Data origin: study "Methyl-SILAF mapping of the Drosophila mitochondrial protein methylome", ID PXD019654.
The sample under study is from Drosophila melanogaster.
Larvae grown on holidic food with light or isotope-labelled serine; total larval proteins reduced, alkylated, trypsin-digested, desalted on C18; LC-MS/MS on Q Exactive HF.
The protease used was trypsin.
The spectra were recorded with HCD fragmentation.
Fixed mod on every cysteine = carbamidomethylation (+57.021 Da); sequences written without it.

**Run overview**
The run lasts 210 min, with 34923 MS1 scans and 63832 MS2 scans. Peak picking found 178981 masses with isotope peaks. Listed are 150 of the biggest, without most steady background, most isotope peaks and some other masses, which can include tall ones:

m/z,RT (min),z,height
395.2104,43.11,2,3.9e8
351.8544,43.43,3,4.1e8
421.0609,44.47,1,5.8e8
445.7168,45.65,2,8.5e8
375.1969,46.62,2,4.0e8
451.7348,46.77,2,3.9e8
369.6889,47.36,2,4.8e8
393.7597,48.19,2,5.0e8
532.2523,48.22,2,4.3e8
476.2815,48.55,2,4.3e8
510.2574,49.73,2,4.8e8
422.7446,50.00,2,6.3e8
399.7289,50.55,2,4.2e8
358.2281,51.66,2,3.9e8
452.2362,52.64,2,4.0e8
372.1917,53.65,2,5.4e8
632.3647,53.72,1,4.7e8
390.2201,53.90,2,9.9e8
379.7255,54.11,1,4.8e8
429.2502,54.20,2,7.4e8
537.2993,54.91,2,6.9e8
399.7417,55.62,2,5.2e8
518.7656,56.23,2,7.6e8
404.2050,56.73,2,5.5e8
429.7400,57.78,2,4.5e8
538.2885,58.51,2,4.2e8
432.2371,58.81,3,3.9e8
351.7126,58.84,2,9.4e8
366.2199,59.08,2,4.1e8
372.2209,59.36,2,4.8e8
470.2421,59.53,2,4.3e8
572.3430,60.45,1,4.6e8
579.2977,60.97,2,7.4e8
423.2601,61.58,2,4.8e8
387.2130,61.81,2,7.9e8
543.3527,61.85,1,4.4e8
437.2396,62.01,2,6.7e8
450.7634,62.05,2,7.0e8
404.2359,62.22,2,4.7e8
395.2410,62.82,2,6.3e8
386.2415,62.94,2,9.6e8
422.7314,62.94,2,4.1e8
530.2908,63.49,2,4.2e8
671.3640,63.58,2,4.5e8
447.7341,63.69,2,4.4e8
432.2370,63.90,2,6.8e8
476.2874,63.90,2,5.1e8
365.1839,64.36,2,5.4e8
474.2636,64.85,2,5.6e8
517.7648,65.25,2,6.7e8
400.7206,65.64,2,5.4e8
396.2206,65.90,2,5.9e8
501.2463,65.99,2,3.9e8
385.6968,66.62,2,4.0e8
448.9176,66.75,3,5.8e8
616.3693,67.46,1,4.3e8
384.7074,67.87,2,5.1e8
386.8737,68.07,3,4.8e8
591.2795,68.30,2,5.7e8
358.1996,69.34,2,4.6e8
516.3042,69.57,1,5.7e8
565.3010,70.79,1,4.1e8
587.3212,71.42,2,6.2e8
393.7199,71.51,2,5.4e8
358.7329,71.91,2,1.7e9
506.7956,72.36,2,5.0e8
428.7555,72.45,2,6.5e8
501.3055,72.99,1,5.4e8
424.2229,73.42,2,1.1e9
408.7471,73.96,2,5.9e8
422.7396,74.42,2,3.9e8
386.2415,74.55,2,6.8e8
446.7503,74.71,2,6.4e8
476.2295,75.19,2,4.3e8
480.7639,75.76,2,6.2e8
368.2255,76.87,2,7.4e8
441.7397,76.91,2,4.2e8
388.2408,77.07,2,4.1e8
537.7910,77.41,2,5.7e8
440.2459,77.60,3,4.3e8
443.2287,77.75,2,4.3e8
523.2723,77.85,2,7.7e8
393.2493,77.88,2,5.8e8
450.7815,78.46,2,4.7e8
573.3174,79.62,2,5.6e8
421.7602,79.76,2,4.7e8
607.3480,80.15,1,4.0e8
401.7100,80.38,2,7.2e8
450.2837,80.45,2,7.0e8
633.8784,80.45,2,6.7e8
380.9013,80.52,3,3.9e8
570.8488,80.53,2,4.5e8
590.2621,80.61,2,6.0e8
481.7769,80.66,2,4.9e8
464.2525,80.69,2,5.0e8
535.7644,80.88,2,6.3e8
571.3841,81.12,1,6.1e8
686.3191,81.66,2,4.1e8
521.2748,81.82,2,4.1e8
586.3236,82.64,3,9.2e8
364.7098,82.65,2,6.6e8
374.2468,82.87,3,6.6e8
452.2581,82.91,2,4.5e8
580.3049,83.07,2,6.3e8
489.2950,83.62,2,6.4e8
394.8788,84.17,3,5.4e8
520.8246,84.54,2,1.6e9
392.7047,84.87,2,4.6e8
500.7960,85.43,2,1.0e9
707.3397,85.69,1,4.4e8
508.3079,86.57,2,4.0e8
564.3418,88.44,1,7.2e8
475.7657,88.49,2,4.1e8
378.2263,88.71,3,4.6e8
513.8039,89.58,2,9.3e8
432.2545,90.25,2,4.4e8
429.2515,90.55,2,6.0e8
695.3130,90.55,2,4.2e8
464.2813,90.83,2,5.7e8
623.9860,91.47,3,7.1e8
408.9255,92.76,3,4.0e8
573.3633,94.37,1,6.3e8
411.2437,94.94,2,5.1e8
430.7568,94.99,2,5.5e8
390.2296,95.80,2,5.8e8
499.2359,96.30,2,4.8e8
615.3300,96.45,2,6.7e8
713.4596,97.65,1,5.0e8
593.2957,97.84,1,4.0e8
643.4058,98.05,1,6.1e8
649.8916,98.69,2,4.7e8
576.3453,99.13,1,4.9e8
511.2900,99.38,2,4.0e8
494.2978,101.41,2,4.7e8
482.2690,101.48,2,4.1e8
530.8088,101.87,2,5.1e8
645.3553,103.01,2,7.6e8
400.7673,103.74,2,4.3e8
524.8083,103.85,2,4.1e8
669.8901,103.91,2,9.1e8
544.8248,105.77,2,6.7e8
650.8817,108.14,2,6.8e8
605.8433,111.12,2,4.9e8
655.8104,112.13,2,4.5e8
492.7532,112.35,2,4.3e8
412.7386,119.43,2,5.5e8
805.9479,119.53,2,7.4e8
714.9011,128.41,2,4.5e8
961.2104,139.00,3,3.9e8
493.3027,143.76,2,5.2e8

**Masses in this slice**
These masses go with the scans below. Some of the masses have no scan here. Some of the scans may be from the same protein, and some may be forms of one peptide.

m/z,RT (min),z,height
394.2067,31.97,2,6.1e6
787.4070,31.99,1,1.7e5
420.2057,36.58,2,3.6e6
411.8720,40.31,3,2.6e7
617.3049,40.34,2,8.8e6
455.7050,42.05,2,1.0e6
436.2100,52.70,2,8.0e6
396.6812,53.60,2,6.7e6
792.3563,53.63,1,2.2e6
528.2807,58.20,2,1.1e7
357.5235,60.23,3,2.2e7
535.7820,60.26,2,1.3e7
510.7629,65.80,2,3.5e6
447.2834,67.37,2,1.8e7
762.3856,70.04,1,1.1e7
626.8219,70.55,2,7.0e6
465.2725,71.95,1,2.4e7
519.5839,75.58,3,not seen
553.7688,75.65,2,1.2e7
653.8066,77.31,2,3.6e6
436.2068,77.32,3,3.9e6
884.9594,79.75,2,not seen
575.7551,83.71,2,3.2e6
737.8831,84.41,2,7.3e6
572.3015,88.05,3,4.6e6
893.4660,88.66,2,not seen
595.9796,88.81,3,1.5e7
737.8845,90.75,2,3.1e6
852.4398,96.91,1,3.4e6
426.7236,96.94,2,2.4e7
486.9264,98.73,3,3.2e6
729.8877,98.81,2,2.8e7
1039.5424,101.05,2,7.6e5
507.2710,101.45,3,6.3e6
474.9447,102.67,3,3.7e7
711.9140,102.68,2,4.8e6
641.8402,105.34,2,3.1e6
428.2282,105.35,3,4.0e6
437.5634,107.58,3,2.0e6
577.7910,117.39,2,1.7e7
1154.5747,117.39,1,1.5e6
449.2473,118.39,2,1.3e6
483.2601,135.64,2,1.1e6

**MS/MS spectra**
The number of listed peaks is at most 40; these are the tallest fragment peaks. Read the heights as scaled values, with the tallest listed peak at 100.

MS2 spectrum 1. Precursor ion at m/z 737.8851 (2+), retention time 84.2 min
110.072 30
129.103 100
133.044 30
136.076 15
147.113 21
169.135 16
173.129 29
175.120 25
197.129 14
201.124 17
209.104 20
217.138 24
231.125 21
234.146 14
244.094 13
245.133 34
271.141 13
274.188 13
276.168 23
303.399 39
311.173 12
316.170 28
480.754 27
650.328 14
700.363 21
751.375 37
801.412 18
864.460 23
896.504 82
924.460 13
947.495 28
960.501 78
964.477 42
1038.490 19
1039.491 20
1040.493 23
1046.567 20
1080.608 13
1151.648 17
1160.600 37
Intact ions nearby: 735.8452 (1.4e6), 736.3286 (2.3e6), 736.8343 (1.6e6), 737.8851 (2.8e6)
Hits:
1. LMAAQPPIM[+15.9949]PAYR (90%)
From: LD43650p (Mtch, Q9V3Y4)
Peak assignments:
  175.120 y1
  960.501 y8
  480.754 y8++
  245.133 b2
  316.170 b3
  896.504 y8-CH4SO
  217.138 a2
  271.141 int AAQ
  136.076 Y immonium

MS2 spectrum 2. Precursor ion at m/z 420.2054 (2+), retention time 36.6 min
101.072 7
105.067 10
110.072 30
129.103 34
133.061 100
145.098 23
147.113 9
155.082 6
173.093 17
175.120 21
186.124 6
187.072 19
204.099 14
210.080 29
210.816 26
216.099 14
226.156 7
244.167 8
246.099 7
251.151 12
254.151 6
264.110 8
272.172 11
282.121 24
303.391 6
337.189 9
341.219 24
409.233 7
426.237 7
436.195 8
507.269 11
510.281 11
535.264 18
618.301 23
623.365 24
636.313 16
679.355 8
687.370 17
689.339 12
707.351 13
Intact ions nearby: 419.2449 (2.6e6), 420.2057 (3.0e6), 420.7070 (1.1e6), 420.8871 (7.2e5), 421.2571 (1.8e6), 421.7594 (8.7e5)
Hits:
1. GSHPGVTAN (99%)
From: CG16985 protein (BcDNA:RE30174, Q9VZZ6)
Peak assignments:
  133.061 y1
  204.099 y2
  282.121 b3
  436.195 b5
  535.264 b6
  636.313 b7
  707.351 b8
  187.072 y2-NH3
  264.110 b3-H2O
  618.301 b7-H2O
  689.339 b8-H2O
  507.269 a6
  679.355 a8
  145.098 int TA-CO
  155.082 int PG
  173.093 int TA
  254.151 int PGV
  426.237 int PGVTA
  110.072 H immonium

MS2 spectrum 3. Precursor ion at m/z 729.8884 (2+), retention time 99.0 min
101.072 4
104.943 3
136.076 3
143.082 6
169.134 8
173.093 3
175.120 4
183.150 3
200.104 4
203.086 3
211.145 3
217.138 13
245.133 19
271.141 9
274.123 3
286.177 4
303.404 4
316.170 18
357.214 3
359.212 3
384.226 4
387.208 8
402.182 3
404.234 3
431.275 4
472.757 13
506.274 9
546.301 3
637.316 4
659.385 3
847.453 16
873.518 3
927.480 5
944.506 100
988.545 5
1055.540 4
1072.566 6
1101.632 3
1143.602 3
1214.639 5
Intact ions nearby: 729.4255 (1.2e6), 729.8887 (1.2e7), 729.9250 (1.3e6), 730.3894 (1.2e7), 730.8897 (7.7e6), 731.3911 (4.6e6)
Relative to scan 1, this peptide measures about 15.99 Da lighter. Shared peaks include scan 1's b2, b3 and y1. Moved by the same mass, divided by the ion's charge: scan 1's y8 to 944.506, y8++ to 472.757.
Hits:
1. LMAAQPPIMPAYR (99%)
From: LD43650p (Mtch, Q9V3Y4)
Peak assignments:
  175.120 y1
  506.274 y4
  637.316 y5
  847.453 y7
  944.506 y8
  472.757 y8++
  1072.566 y9
  1143.602 y10
  1214.639 y11
  245.133 b2
  316.170 b3
  387.208 b4
  927.480 y8-NH3
  1055.540 y9-NH3
  217.138 a2
  359.212 a4
  143.082 int AA
  183.150 int PI-CO
  200.104 int AQ
  203.086 int MA
  211.145 int PI
  271.141 int AAQ
  274.123 int MAA
  402.182 int MAAQ
  101.072 Q immonium
  136.076 Y immonium

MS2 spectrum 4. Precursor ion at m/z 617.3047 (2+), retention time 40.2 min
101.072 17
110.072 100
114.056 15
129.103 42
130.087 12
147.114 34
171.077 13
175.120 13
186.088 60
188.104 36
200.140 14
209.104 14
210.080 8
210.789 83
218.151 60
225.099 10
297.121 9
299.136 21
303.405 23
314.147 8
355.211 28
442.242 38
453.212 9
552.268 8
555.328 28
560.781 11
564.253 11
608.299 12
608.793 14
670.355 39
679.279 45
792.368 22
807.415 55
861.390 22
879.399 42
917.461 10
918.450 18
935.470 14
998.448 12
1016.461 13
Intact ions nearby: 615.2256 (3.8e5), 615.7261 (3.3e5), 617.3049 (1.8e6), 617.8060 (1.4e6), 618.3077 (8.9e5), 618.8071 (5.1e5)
Hits:
1. [+42.0106]-AGQQHDISHAK (99%)
From: Mitochondrial 2-oxodicarboxylate carrier (Dmel\CG5254, Q9V3T2)
Peak assignments:
  147.114 y1
  218.151 y2
  355.211 y3
  442.242 y4
  555.328 y5
  670.355 y6
  807.415 y7
  935.470 y8
  560.781 y10++
  114.056 b1
  171.077 b2
  299.136 b3
  564.253 b5
  679.279 b6
  792.368 b7
  879.399 b8
  1016.461 b9
  129.103 y1-H2O
  130.087 y1-NH3
  200.140 y2-H2O
  917.461 y8-H2O
  918.450 y8-NH3
  552.268 y10-NH3++
  861.390 b8-H2O
  998.448 b9-H2O
  608.299 prec-H2O++
  608.793 prec-NH3++
  186.088 int GQ
  209.104 int HA
  225.099 int SH
  314.147 int GQQ
  453.212 int HDIS
  101.072 Q immonium
  110.072 H immonium

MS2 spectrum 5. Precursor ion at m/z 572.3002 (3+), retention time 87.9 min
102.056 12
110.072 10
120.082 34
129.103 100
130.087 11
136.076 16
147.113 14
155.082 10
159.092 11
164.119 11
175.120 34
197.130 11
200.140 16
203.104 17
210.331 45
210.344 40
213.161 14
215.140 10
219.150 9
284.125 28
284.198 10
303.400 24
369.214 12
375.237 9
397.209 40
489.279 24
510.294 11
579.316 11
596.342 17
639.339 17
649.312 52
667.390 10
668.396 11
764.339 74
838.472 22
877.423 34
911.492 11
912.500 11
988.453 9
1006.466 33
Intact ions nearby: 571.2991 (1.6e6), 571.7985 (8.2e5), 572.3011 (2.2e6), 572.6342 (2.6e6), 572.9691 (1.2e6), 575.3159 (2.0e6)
Hits:
1. AKPGELIEIDCNTVR (99%)
From: CG16985 protein (BcDNA:RE30174, Q9VZZ6)
Peak assignments:
  175.120 y1
  375.237 y3
  489.279 y4
  649.312 y5
  764.339 y6
  877.423 y7
  1006.466 y8
  200.140 b2
  596.342 b6
  838.472 b8
  988.453 y8-H2O
  579.316 b6-NH3
  284.125 int PGE
  397.209 int PGEL
  510.294 int PGELI
  639.339 int PGELIE
  102.056 E immonium

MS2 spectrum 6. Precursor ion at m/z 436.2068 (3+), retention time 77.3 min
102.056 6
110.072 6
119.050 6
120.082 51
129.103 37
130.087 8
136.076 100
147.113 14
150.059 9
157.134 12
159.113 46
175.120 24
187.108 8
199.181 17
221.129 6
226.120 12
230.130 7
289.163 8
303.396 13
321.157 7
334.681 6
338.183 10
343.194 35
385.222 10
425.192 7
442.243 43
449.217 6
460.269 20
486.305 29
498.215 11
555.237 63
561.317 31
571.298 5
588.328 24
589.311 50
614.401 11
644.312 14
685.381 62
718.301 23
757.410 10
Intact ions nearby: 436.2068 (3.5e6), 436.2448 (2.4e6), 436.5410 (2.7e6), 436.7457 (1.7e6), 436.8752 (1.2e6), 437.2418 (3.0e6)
Hits:
1. RIDGFYGCYR (99%)
From: LD43650p (Mtch, Q9V3Y4)
Peak assignments:
  175.120 y1
  338.183 y2
  498.215 y3
  555.237 y4
  718.301 y5
  385.222 b3
  442.243 b4
  589.311 b5
  321.157 y2-NH3
  571.298 b5-H2O
  561.317 a5
  120.082 F immonium
  136.076 Y immonium

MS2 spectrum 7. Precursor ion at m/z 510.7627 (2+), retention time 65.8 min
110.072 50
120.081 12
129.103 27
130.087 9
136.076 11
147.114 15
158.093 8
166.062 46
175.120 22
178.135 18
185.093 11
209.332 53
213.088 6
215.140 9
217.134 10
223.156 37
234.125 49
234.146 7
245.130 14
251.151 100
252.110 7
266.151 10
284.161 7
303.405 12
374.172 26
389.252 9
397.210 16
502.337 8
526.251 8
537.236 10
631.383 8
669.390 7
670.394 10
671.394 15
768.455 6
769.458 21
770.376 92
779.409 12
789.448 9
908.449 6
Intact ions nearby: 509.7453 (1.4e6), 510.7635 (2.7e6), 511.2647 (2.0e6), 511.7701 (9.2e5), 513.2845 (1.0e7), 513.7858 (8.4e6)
Hits:
1. LHPFEYSK (99%)
From: LD43650p (Mtch, Q9V3Y4)
Peak assignments:
  147.114 y1
  234.146 y2
  397.210 y3
  526.251 y4
  770.376 y6
  251.151 b2
  129.103 y1-H2O
  130.087 y1-NH3
  223.156 a2
  217.134 int PF-CO
  245.130 int PF
  374.172 int PFE
  537.236 int PFEY
  110.072 H immonium
  120.081 F immonium
  136.076 Y immonium

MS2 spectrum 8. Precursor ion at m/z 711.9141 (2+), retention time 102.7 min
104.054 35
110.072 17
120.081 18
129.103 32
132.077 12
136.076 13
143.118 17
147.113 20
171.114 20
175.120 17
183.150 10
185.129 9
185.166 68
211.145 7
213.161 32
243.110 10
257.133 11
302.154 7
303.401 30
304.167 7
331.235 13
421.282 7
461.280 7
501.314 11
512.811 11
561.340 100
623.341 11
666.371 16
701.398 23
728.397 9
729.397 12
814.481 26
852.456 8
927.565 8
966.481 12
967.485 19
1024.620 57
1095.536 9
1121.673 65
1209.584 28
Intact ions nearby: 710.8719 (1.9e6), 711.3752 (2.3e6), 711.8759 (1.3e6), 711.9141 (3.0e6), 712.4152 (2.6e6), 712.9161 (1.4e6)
Hits:
1. GIMPPILAETPKR (99%)
From: Mitochondrial 2-oxodicarboxylate carrier (Dmel\CG5254, Q9V3T2)
Peak assignments:
  175.120 y1
  501.314 y4
  701.398 y6
  814.481 y7
  927.565 y8
  1024.620 y9
  512.811 y9++
  1121.673 y10
  561.340 y10++
  171.114 b2
  302.154 b3
  143.118 a2
  183.150 int PI-CO
  185.129 int LA
  211.145 int PI
  421.282 int PPIL
  104.054 M immonium

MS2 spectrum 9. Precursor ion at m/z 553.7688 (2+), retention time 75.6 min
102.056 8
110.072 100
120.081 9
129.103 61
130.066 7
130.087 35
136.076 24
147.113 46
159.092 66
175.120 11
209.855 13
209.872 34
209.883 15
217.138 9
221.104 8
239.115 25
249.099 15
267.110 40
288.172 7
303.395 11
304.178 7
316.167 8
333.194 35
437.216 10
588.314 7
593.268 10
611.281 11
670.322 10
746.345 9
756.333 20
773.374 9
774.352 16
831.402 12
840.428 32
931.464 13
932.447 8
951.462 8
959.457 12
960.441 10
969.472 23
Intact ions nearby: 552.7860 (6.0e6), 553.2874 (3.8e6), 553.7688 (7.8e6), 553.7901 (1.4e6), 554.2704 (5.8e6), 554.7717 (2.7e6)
Hits:
1. HEGISSYWK (99%)
From: Mitochondrial 2-oxodicarboxylate carrier (Dmel\CG5254, Q9V3T2)
Peak assignments:
  147.113 y1
  333.194 y2
  670.322 y5
  840.428 y7
  969.472 y8
  267.110 b2
  437.216 b4
  611.281 b6
  774.352 b7
  129.103 y1-H2O
  130.087 y1-NH3
  316.167 y2-NH3
  951.462 y8-H2O
  249.099 b2-H2O
  593.268 b6-H2O
  756.333 b7-H2O
  239.115 a2
  102.056 E immonium
  110.072 H immonium
  136.076 Y immonium
  159.092 W immonium

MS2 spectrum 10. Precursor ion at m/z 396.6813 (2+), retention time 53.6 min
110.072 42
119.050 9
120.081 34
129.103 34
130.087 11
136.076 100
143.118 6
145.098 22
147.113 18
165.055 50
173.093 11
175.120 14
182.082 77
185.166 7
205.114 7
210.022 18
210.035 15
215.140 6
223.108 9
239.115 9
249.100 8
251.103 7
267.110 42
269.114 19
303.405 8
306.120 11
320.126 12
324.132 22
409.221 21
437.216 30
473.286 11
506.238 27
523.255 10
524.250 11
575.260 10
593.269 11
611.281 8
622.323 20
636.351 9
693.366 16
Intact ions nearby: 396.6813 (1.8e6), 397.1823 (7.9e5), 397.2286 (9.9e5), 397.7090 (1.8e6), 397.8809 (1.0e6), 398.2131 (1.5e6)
Compared with scan 9, this peptide measures about 314.18 Da lighter. Recurring here: that scan's b2, b4 and b6.
Hits:
1. HEGISSY (98%)
From: Mitochondrial 2-oxodicarboxylate carrier (Dmel\CG5254, Q9V3T2)
Peak assignments:
  182.082 y1
  269.114 y2
  267.110 b2
  324.132 b3
  437.216 b4
  524.250 b5
  611.281 b6
  251.103 y2-H2O
  249.100 b2-H2O
  306.120 b3-H2O
  506.238 b5-H2O
  593.269 b6-H2O
  239.115 a2
  409.221 a4
  110.072 H immonium
  136.076 Y immonium

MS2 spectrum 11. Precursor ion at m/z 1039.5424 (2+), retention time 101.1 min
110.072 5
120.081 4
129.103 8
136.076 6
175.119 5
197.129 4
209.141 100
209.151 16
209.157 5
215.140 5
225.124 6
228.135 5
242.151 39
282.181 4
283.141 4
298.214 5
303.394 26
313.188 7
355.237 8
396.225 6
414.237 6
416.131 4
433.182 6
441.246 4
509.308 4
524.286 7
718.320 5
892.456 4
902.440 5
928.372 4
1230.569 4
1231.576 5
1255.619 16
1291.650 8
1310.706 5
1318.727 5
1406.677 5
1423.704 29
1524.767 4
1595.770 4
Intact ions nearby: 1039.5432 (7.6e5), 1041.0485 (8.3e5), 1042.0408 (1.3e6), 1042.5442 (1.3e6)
Hits:
1. IQIQATPAPNAAALGEVHYN (90%)
From: Mitochondrial 2-oxodicarboxylate carrier (Dmel\CG5254, Q9V3T2)
Peak assignments:
  433.182 y3
  718.320 y6
  902.440 y8
  1255.619 y12
  1423.704 y14
  1524.767 y15
  1595.770 y16
  242.151 b2
  355.237 b3
  1406.677 y14-NH3
  225.124 b2-NH3
  283.141 int APN
  313.188 int IQA
  414.237 int IQAT
  441.246 int QIQA
  110.072 H immonium
  136.076 Y immonium

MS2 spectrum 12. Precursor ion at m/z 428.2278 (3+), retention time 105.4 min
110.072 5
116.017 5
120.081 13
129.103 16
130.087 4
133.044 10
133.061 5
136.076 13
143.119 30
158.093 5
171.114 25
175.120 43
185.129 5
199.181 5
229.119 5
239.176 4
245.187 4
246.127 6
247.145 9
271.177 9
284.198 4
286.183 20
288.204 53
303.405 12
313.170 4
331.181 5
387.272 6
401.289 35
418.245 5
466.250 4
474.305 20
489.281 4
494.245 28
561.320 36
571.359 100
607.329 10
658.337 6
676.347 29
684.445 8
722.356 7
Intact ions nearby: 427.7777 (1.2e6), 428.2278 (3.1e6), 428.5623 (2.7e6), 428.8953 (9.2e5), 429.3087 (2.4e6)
Hits:
1. KMAYLDCILR (99%)
From: CG16985 protein (BcDNA:RE30174, Q9VZZ6)
Peak assignments:
  175.120 y1
  288.204 y2
  401.289 y3
  561.320 y4
  676.347 y5
  331.181 b3
  494.245 b4
  607.329 b5
  722.356 b6
  158.093 y1-NH3
  271.177 y2-NH3
  658.337 y5-H2O
  313.170 b3-H2O
  466.250 a4
  229.119 int LD
  133.044 C(cam) immonium
  136.076 Y immonium
Probably mixed in: GLLPSVLR [z=2] - b2 171.114, b3 284.198, y3 387.272, y4 474.305, y5 571.359, y6 684.445

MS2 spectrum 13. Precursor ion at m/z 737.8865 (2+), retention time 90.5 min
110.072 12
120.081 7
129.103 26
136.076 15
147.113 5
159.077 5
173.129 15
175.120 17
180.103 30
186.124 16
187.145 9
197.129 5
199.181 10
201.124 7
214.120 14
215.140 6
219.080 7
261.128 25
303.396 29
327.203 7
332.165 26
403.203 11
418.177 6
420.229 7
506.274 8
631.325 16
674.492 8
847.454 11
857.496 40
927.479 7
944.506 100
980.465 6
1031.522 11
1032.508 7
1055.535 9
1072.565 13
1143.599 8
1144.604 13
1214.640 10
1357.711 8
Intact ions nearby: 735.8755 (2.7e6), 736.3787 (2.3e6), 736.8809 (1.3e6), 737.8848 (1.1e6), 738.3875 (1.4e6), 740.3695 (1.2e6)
Against scan 3, the neutral mass is about 16.00 Da heavier. Shared peaks include scan 3's y1, y4, y7, y8, y9, y10 and y11. Shifted by that mass: that scan's b2 to 261.128, b3 to 332.165, b4 to 403.203.
Hits:
1. LM[+15.9949]AAQPPIMPAYR (99%)
From: LD43650p (Mtch, Q9V3Y4)
Peak assignments:
  175.120 y1
  506.274 y4
  847.454 y7
  944.506 y8
  1072.565 y9
  1143.599 y10
  1214.640 y11
  261.128 b2
  332.165 b3
  403.203 b4
  927.479 y8-NH3
  1055.535 y9-NH3
  197.129 b2-CH4SO
  219.080 int M[+15.9949]A
  418.177 int M[+15.9949]AAQ
  136.076 Y immonium

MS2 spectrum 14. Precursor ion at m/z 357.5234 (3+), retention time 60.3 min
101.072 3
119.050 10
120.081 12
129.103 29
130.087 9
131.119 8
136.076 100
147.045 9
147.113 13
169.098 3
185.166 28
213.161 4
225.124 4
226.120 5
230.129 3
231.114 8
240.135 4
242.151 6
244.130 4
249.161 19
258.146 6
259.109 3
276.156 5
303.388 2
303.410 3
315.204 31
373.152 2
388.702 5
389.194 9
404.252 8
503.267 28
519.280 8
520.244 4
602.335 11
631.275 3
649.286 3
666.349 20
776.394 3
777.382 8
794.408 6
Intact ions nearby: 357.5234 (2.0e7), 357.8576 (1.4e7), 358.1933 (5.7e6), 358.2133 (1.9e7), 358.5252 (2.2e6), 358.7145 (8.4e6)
Hits:
1. YIQFDKEK (99%)
From: CG16985 protein (BcDNA:RE30174, Q9VZZ6)
Peak assignments:
  147.113 y1
  276.156 y2
  404.252 y3
  519.280 y4
  666.349 y5
  794.408 y6
  129.103 y1-H2O
  130.087 y1-NH3
  258.146 y2-H2O
  776.394 y6-H2O
  388.702 y6-H2O++
  249.161 a2
  242.151 int IQ
  244.130 int DK
  520.244 int FDKE
  101.072 Q immonium
  120.081 F immonium
  136.076 Y immonium

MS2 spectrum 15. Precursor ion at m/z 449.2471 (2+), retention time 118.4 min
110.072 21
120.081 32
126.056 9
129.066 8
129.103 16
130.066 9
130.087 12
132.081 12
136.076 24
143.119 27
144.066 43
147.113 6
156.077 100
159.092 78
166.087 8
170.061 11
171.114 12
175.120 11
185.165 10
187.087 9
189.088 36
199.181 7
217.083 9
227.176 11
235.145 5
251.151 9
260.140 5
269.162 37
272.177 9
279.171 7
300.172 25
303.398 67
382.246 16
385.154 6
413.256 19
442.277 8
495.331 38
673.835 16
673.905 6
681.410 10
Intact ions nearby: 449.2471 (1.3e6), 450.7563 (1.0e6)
Hits:
1. DTWLLIH (99%)
From: Cytochrome b5 (Cyt-b5, Q9V4N3)
Peak assignments:
  156.077 y1
  269.162 y2
  382.246 y3
  495.331 y4
  681.410 y5
  217.083 b2
  251.151 y2-H2O
  385.154 b3-H2O
  189.088 a2
  199.181 int LL-CO
  227.176 int LL
  272.177 int WL-CO
  300.172 int WL
  413.256 int WLL
  110.072 H immonium
  159.092 W immonium

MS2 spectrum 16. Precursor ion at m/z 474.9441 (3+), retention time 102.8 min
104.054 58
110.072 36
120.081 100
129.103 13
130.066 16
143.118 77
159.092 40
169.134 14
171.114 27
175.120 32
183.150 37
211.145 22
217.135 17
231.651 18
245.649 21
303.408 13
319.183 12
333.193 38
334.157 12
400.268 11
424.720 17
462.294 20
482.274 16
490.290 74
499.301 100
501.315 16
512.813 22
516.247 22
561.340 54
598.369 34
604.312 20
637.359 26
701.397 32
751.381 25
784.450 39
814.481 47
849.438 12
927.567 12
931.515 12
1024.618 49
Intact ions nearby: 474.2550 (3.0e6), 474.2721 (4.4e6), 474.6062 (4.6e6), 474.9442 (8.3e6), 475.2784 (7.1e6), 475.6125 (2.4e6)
The same neutral mass as scan 8, at another charge and at about the same time. Recurring here: scan 8's y1, y4, y6, y7, y8, y9, y9++ and y10++.
Hits:
1. GIMPPILAETPKR (99%)
From: Mitochondrial 2-oxodicarboxylate carrier (Dmel\CG5254, Q9V3T2)
Peak assignments:
  175.120 y1
  400.268 y3
  501.315 y4
  701.397 y6
  814.481 y7
  927.567 y8
  1024.618 y9
  512.813 y9++
  561.340 y10++
  171.114 b2
  143.118 a2
  104.054 M immonium

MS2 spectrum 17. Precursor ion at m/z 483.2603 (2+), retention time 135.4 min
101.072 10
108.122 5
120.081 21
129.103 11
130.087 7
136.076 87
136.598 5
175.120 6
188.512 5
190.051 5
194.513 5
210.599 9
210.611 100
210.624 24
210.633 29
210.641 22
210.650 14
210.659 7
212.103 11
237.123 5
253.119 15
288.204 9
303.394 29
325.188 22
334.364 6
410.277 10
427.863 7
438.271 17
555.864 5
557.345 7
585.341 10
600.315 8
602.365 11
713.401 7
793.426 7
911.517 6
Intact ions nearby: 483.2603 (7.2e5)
Hits:
1. LPNIFQYA (95%)
From: LD43650p (Mtch, Q9V3Y4)
Peak assignments:
  253.119 y2
  325.188 b3
  438.271 b4
  585.341 b5
  713.401 b6
  410.277 a4
  557.345 a5
  600.315 int PNIFQ
  101.072 Q immonium
  120.081 F immonium
  136.076 Y immonium

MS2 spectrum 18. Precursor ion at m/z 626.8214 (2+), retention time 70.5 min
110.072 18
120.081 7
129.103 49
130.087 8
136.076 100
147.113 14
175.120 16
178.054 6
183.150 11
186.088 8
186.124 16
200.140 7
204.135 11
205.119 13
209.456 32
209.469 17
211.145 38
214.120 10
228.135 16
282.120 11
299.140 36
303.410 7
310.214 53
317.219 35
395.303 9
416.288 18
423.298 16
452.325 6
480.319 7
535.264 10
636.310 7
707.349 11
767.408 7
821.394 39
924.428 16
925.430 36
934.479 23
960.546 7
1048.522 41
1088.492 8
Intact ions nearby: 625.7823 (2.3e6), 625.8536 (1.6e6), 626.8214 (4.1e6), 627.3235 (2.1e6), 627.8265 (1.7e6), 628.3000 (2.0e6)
Compared with scan 2, this peptide measures about 413.23 Da heavier. The peaks in common include scan 2's b3, b6, b7 and b8.
Hits:
1. GSHPGVTANLNVS (99%)
From: CG16985 protein (BcDNA:RE30174, Q9VZZ6)
Peak assignments:
  205.119 y2
  282.120 b3
  535.264 b6
  636.310 b7
  707.349 b8
  821.394 b9
  934.479 b10
  1048.522 b11
  110.072 H immonium

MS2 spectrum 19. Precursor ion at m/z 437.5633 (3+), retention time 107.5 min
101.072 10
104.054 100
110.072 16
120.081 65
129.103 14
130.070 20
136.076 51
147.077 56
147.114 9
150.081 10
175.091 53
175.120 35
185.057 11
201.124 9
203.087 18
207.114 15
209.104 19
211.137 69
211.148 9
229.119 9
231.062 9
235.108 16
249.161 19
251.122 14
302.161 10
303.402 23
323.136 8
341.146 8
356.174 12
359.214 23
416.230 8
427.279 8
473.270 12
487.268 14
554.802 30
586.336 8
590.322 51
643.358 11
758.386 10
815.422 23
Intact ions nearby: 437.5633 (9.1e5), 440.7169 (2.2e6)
Hits:
1. MAYLDCILRR (95%)
From: CG16985 protein (BcDNA:RE30174, Q9VZZ6)
Peak assignments:
  175.120 y1
  359.214 y5++
  473.270 y7++
  554.802 y8++
  590.322 y9++
  203.087 b2
  427.279 y3-NH3
  815.422 y6-NH3
  175.091 a2
  201.124 int LD-CO
  207.114 int AY-CO
  229.119 int LD
  235.108 int AY
  104.054 M immonium
  136.076 Y immonium

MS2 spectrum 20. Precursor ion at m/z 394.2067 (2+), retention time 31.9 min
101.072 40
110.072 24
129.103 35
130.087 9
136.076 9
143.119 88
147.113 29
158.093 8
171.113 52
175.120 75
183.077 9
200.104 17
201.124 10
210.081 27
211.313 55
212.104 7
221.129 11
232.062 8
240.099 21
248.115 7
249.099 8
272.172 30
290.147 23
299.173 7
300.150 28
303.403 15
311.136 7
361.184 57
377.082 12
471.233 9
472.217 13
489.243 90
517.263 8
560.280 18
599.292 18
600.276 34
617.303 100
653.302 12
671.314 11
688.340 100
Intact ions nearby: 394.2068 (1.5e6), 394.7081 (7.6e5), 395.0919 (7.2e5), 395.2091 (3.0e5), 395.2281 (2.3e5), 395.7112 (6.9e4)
Hits:
1. VAQQADR (99%)
From: Mitochondrial 2-oxodicarboxylate carrier (Dmel\CG5254, Q9V3T2)
Peak assignments:
  175.120 y1
  290.147 y2
  361.184 y3
  489.243 y4
  617.303 y5
  688.340 y6
  171.113 b2
  299.173 b3
  158.093 y1-NH3
  471.233 y4-H2O
  472.217 y4-NH3
  599.292 y5-H2O
  600.276 y5-NH3
  300.150 y5-H2O++
  671.314 y6-NH3
  143.119 a2
  200.104 int AQ
  101.072 Q immonium

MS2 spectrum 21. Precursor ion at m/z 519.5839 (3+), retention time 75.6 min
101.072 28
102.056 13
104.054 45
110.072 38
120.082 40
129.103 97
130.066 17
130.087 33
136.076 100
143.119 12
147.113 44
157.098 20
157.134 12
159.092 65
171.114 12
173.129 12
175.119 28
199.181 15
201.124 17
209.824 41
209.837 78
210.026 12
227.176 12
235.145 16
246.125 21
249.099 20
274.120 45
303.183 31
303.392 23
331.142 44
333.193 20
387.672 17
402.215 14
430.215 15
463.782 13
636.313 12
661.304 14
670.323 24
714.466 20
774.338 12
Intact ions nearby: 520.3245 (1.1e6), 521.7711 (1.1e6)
Relative to scan 9, the neutral mass is about 450.21 Da heavier. Recurring here: scan 9's y1, y2 and y5.
Hits:
1. MYRHEGISSYWK (90%)
From: Mitochondrial 2-oxodicarboxylate carrier (Dmel\CG5254, Q9V3T2)
Peak assignments:
  147.113 y1
  333.193 y2
  670.323 y5
  774.338 b6
  387.672 b6++
  129.103 y1-H2O
  130.087 y1-NH3
  102.056 E immonium
  104.054 M immonium
  110.072 H immonium
  136.076 Y immonium
  159.092 W immonium

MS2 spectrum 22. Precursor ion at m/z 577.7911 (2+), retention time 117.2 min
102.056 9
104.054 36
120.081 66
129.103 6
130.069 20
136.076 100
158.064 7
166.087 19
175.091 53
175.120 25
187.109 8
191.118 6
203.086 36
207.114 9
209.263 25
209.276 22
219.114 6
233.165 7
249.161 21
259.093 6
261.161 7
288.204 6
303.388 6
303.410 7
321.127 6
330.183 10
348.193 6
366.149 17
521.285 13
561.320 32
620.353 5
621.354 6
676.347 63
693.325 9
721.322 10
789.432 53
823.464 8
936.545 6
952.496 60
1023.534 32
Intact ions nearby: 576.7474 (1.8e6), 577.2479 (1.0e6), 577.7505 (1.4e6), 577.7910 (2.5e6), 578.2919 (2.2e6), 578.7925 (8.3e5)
Compared with scan 12, the neutral mass is about 128.09 Da lighter. Shared peaks include scan 12's y1, y2, y4 and y5. Moved by the same mass: that scan's b3 to 203.086 (b2 here), b4 to 366.149 (b3 here).
Hits:
1. MAYLDCILR (99%)
From: CG16985 protein (BcDNA:RE30174, Q9VZZ6)
Peak assignments:
  175.120 y1
  288.204 y2
  561.320 y4
  676.347 y5
  789.432 y6
  952.496 y7
  1023.534 y8
  203.086 b2
  366.149 b3
  175.091 a2
  348.193 int AYL
  104.054 M immonium
  136.076 Y immonium

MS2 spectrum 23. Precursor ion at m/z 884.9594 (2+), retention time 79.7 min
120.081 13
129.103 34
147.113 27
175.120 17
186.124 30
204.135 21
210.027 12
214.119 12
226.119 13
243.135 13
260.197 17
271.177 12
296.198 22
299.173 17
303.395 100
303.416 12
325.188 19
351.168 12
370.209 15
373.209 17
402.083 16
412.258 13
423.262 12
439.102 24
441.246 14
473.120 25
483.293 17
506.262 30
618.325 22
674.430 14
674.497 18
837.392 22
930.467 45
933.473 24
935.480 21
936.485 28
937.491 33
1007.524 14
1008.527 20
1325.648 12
Hits: no peptide assigned

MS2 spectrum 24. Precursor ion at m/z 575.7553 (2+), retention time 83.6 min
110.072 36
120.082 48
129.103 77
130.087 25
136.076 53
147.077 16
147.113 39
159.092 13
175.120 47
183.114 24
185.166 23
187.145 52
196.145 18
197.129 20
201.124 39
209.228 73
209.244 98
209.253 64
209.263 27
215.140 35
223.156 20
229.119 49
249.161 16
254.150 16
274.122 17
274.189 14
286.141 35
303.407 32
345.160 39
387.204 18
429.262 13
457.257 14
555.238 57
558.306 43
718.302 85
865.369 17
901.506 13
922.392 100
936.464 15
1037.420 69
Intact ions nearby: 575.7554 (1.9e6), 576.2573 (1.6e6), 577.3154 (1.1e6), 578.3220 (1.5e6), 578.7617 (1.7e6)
Against scan 6, this peptide measures about 156.10 Da lighter. The peaks in common include scan 6's y1, y4 and y5. Shifted by that mass: that scan's b3 to 229.119 (b2 here), b4 to 286.141 (b3 here).
Hits:
1. IDGFYGCYR (99%)
From: LD43650p (Mtch, Q9V3Y4)
Peak assignments:
  175.120 y1
  555.238 y4
  718.302 y5
  865.369 y6
  922.392 y7
  1037.420 y8
  229.119 b2
  286.141 b3
  201.124 a2
  120.082 F immonium
  136.076 Y immonium

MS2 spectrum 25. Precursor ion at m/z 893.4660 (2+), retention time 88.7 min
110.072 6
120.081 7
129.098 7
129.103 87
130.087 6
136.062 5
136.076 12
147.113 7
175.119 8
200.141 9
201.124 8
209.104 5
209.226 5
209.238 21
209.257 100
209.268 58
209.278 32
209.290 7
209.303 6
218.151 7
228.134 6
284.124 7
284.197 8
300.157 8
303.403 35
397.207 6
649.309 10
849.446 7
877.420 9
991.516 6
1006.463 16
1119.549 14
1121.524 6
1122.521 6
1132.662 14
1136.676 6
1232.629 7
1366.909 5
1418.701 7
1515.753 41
Compared with scan 5, this peptide measures about 71.04 Da heavier. The peaks in common include that scan's y1, y5, y7 and y8.
Hits:
1. AAKPGELIEIDCNTVR (99%)
From: CG16985 protein (BcDNA:RE30174, Q9VZZ6)
Peak assignments:
  175.119 y1
  649.309 y5
  877.420 y7
  1006.463 y8
  1119.549 y9
  1232.629 y10
  1418.701 y12
  1515.753 y13

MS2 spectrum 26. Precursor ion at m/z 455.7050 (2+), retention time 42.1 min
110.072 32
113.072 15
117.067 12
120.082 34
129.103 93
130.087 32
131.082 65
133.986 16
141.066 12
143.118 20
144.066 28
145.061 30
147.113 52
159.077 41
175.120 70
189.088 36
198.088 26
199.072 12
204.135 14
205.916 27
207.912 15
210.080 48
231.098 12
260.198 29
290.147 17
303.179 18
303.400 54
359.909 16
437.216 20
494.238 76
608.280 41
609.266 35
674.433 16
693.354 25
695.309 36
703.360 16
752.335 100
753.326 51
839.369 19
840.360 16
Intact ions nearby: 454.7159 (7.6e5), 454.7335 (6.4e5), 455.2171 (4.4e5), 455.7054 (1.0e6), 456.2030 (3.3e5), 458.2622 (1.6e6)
Hits:
1. ASGSNGFDR (99%)
From: CG16985 protein (BcDNA:RE30174, Q9VZZ6)
Peak assignments:
  175.120 y1
  290.147 y2
  437.216 y3
  494.238 y4
  608.280 y5
  695.309 y6
  752.335 y7
  839.369 y8
  159.077 b2
  141.066 b2-H2O
  198.088 b3-H2O
  131.082 a2
  117.067 int SG-CO
  145.061 int SG
  120.082 F immonium

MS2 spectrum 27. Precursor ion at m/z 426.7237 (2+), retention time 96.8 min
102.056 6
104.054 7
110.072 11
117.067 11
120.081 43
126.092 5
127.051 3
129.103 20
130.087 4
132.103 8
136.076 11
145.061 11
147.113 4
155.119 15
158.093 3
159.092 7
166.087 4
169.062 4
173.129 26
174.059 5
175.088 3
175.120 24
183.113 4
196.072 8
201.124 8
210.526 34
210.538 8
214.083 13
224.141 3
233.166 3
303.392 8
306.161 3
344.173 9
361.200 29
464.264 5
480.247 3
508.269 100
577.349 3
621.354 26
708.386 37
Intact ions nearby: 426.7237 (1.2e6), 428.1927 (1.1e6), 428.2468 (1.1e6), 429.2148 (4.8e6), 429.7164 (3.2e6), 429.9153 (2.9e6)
Hits:
1. GSSLFWR (99%)
From: LD43650p (Mtch, Q9V3Y4)
Peak assignments:
  175.120 y1
  361.200 y2
  508.269 y3
  621.354 y4
  708.386 y5
  145.061 b2
  158.093 y1-NH3
  344.173 y2-NH3
  127.051 b2-H2O
  214.083 b3-H2O
  117.067 a2
  173.129 int SL-CO
  183.113 int SL-H2O
  201.124 int SL
  120.081 F immonium
  159.092 W immonium

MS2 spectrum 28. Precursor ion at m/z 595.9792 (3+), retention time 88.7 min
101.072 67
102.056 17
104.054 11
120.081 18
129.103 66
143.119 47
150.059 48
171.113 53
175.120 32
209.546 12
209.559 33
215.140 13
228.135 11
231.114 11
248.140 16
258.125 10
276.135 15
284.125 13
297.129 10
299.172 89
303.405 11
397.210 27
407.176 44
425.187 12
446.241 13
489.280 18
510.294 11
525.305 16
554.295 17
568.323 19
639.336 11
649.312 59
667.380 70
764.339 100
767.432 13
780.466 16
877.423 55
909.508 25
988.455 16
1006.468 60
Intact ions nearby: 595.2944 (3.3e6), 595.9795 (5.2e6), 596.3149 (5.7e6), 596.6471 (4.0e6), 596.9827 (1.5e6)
Same neutral mass as scan 25, at another charge and at about the same time. The peaks in common include that scan's y1, y5, y7 and y8.
Hits:
1. AAKPGELIEIDCNTVR (99%)
From: CG16985 protein (BcDNA:RE30174, Q9VZZ6)
Peak assignments:
  175.120 y1
  489.280 y4
  649.312 y5
  764.339 y6
  877.423 y7
  1006.468 y8
  554.295 b6
  667.380 b7
  780.466 b8
  909.508 b9
  988.455 y8-H2O
  284.125 int PGE
  397.210 int PGEL
  510.294 int PGELI
  639.336 int PGELIE
  102.056 E immonium

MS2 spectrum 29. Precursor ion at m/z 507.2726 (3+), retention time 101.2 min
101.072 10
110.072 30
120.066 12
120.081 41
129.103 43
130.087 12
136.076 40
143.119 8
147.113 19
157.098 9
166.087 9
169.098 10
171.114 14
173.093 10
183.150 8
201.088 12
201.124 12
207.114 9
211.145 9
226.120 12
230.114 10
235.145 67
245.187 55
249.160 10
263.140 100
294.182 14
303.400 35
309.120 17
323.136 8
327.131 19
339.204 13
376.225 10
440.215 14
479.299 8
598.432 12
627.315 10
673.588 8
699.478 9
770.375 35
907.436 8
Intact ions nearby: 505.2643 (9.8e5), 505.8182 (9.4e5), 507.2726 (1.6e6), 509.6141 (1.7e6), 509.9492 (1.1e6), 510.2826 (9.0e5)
Hits:
1. LGVSAALHPFEYSK via the M+1 peak (85%)
From: LD43650p (Mtch, Q9V3Y4)
Peak assignments:
  147.113 y1
  770.375 y6
  907.436 y7
  171.114 b2
  129.103 y1-H2O
  130.087 y1-NH3
  339.204 b4-H2O
  143.119 a2
  230.114 int SAA
  110.072 H immonium
  120.081 F immonium
  136.076 Y immonium

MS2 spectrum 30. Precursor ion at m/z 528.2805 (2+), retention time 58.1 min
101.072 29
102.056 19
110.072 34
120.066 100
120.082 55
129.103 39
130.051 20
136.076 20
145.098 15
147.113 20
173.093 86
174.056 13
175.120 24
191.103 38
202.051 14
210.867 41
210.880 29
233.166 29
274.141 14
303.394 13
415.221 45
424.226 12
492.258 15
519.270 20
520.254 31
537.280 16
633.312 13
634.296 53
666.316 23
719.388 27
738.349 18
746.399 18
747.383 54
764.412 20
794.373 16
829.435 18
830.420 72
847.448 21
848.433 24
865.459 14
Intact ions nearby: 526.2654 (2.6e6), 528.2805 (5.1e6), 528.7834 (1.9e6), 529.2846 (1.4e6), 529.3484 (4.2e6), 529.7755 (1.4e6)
Hits:
1. QGTLHGGLTAT (90%)
From: CG16985 protein (BcDNA:RE30174, Q9VZZ6)
Peak assignments:
  120.066 y1
  191.103 y2
  537.280 b5
  764.412 b8
  865.459 b9
  102.056 y1-H2O
  173.093 y2-H2O
  274.141 y3-H2O
  520.254 b5-NH3
  633.312 b7-H2O
  634.296 b7-NH3
  746.399 b8-H2O
  747.383 b8-NH3
  847.448 b9-H2O
  848.433 b9-NH3
  424.226 b9-H2O++
  101.072 a1
  110.072 H immonium

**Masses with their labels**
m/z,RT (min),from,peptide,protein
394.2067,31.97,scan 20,VAQQADR,Mitochondrial 2-oxodicarboxylate carrier (Q9V3T2)
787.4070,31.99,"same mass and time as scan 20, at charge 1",VAQQADR,Mitochondrial 2-oxodicarboxylate carrier (Q9V3T2)
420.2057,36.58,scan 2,GSHPGVTAN,CG16985 protein (Q9VZZ6)
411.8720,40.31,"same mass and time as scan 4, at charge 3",[+42.0106]-AGQQHDISHAK,Mitochondrial 2-oxodicarboxylate carrier (Q9V3T2)
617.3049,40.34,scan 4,[+42.0106]-AGQQHDISHAK,Mitochondrial 2-oxodicarboxylate carrier (Q9V3T2)
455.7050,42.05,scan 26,ASGSNGFDR,CG16985 protein (Q9VZZ6)
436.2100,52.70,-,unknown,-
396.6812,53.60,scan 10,HEGISSY,Mitochondrial 2-oxodicarboxylate carrier (Q9V3T2)
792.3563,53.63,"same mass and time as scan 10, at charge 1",HEGISSY,Mitochondrial 2-oxodicarboxylate carrier (Q9V3T2)
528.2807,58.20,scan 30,QGTLHGGLTAT,CG16985 protein (Q9VZZ6)
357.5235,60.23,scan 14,YIQFDKEK,CG16985 protein (Q9VZZ6)
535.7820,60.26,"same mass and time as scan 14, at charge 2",YIQFDKEK,CG16985 protein (Q9VZZ6)
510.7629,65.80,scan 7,LHPFEYSK,Mtch
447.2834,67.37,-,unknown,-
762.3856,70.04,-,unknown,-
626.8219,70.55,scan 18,GSHPGVTANLNVS,CG16985 protein (Q9VZZ6)
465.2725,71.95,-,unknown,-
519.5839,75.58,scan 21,MYRHEGISSYWK,Mitochondrial 2-oxodicarboxylate carrier (Q9V3T2)
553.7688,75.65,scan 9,HEGISSYWK,Mitochondrial 2-oxodicarboxylate carrier (Q9V3T2)
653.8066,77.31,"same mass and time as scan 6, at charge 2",RIDGFYGCYR,Mtch
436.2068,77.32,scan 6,RIDGFYGCYR,Mtch
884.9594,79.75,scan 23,unknown,-
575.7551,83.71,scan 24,IDGFYGCYR,Mtch
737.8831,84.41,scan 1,LMAAQPPIM[+15.9949]PAYR,Mtch
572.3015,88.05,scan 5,AKPGELIEIDCNTVR,CG16985 protein (Q9VZZ6)
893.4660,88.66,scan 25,AAKPGELIEIDCNTVR,CG16985 protein (Q9VZZ6)
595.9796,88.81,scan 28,AAKPGELIEIDCNTVR,CG16985 protein (Q9VZZ6)
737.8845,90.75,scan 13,LM[+15.9949]AAQPPIMPAYR,Mtch
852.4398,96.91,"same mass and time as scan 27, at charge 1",GSSLFWR,Mtch
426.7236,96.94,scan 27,GSSLFWR,Mtch
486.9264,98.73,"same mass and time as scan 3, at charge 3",LMAAQPPIMPAYR,Mtch
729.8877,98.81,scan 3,LMAAQPPIMPAYR,Mtch
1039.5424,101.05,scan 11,IQIQATPAPNAAALGEVHYN,Mitochondrial 2-oxodicarboxylate carrier (Q9V3T2)
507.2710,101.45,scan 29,LGVSAALHPFEYSK via the M+1 peak,Mtch
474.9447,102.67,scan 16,GIMPPILAETPKR,Mitochondrial 2-oxodicarboxylate carrier (Q9V3T2)
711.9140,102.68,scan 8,GIMPPILAETPKR,Mitochondrial 2-oxodicarboxylate carrier (Q9V3T2)
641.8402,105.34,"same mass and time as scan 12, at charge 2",KMAYLDCILR,CG16985 protein (Q9VZZ6)
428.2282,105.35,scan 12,KMAYLDCILR,CG16985 protein (Q9VZZ6)
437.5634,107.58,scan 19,MAYLDCILRR,CG16985 protein (Q9VZZ6)
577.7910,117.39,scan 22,MAYLDCILR,CG16985 protein (Q9VZZ6)
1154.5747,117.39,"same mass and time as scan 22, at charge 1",MAYLDCILR,CG16985 protein (Q9VZZ6)
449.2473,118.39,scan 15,DTWLLIH,Cyt-b5
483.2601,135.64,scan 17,LPNIFQYA,Mtch

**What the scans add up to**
- Scans 1, 3, 6, 7, 13, 17, 24, 27 and 29: 7 peptides of LD43650p (Mtch, Q9V3Y4). These scans cover residues 25-38, 64-71, 76-85, 257-269 and 287-293 of its 316 residues.
- Scans 2, 5, 12, 14, 18, 19, 22, 25, 26, 28 and 30: 10 peptides of CG16985 protein (BcDNA:RE30174, Q9VZZ6). These scans cover residues 18-26, 55-65, 79-91, 95-110, 114-124 and 139-146 of its 149 residues.
- Scans 4, 8, 9, 10, 11, 16, 20 and 21: 7 peptides of Mitochondrial 2-oxodicarboxylate carrier (Dmel\CG5254, Q9V3T2). These scans cover residues 2-12, 42-61, 70-94 and 143-149 of its 306 residues.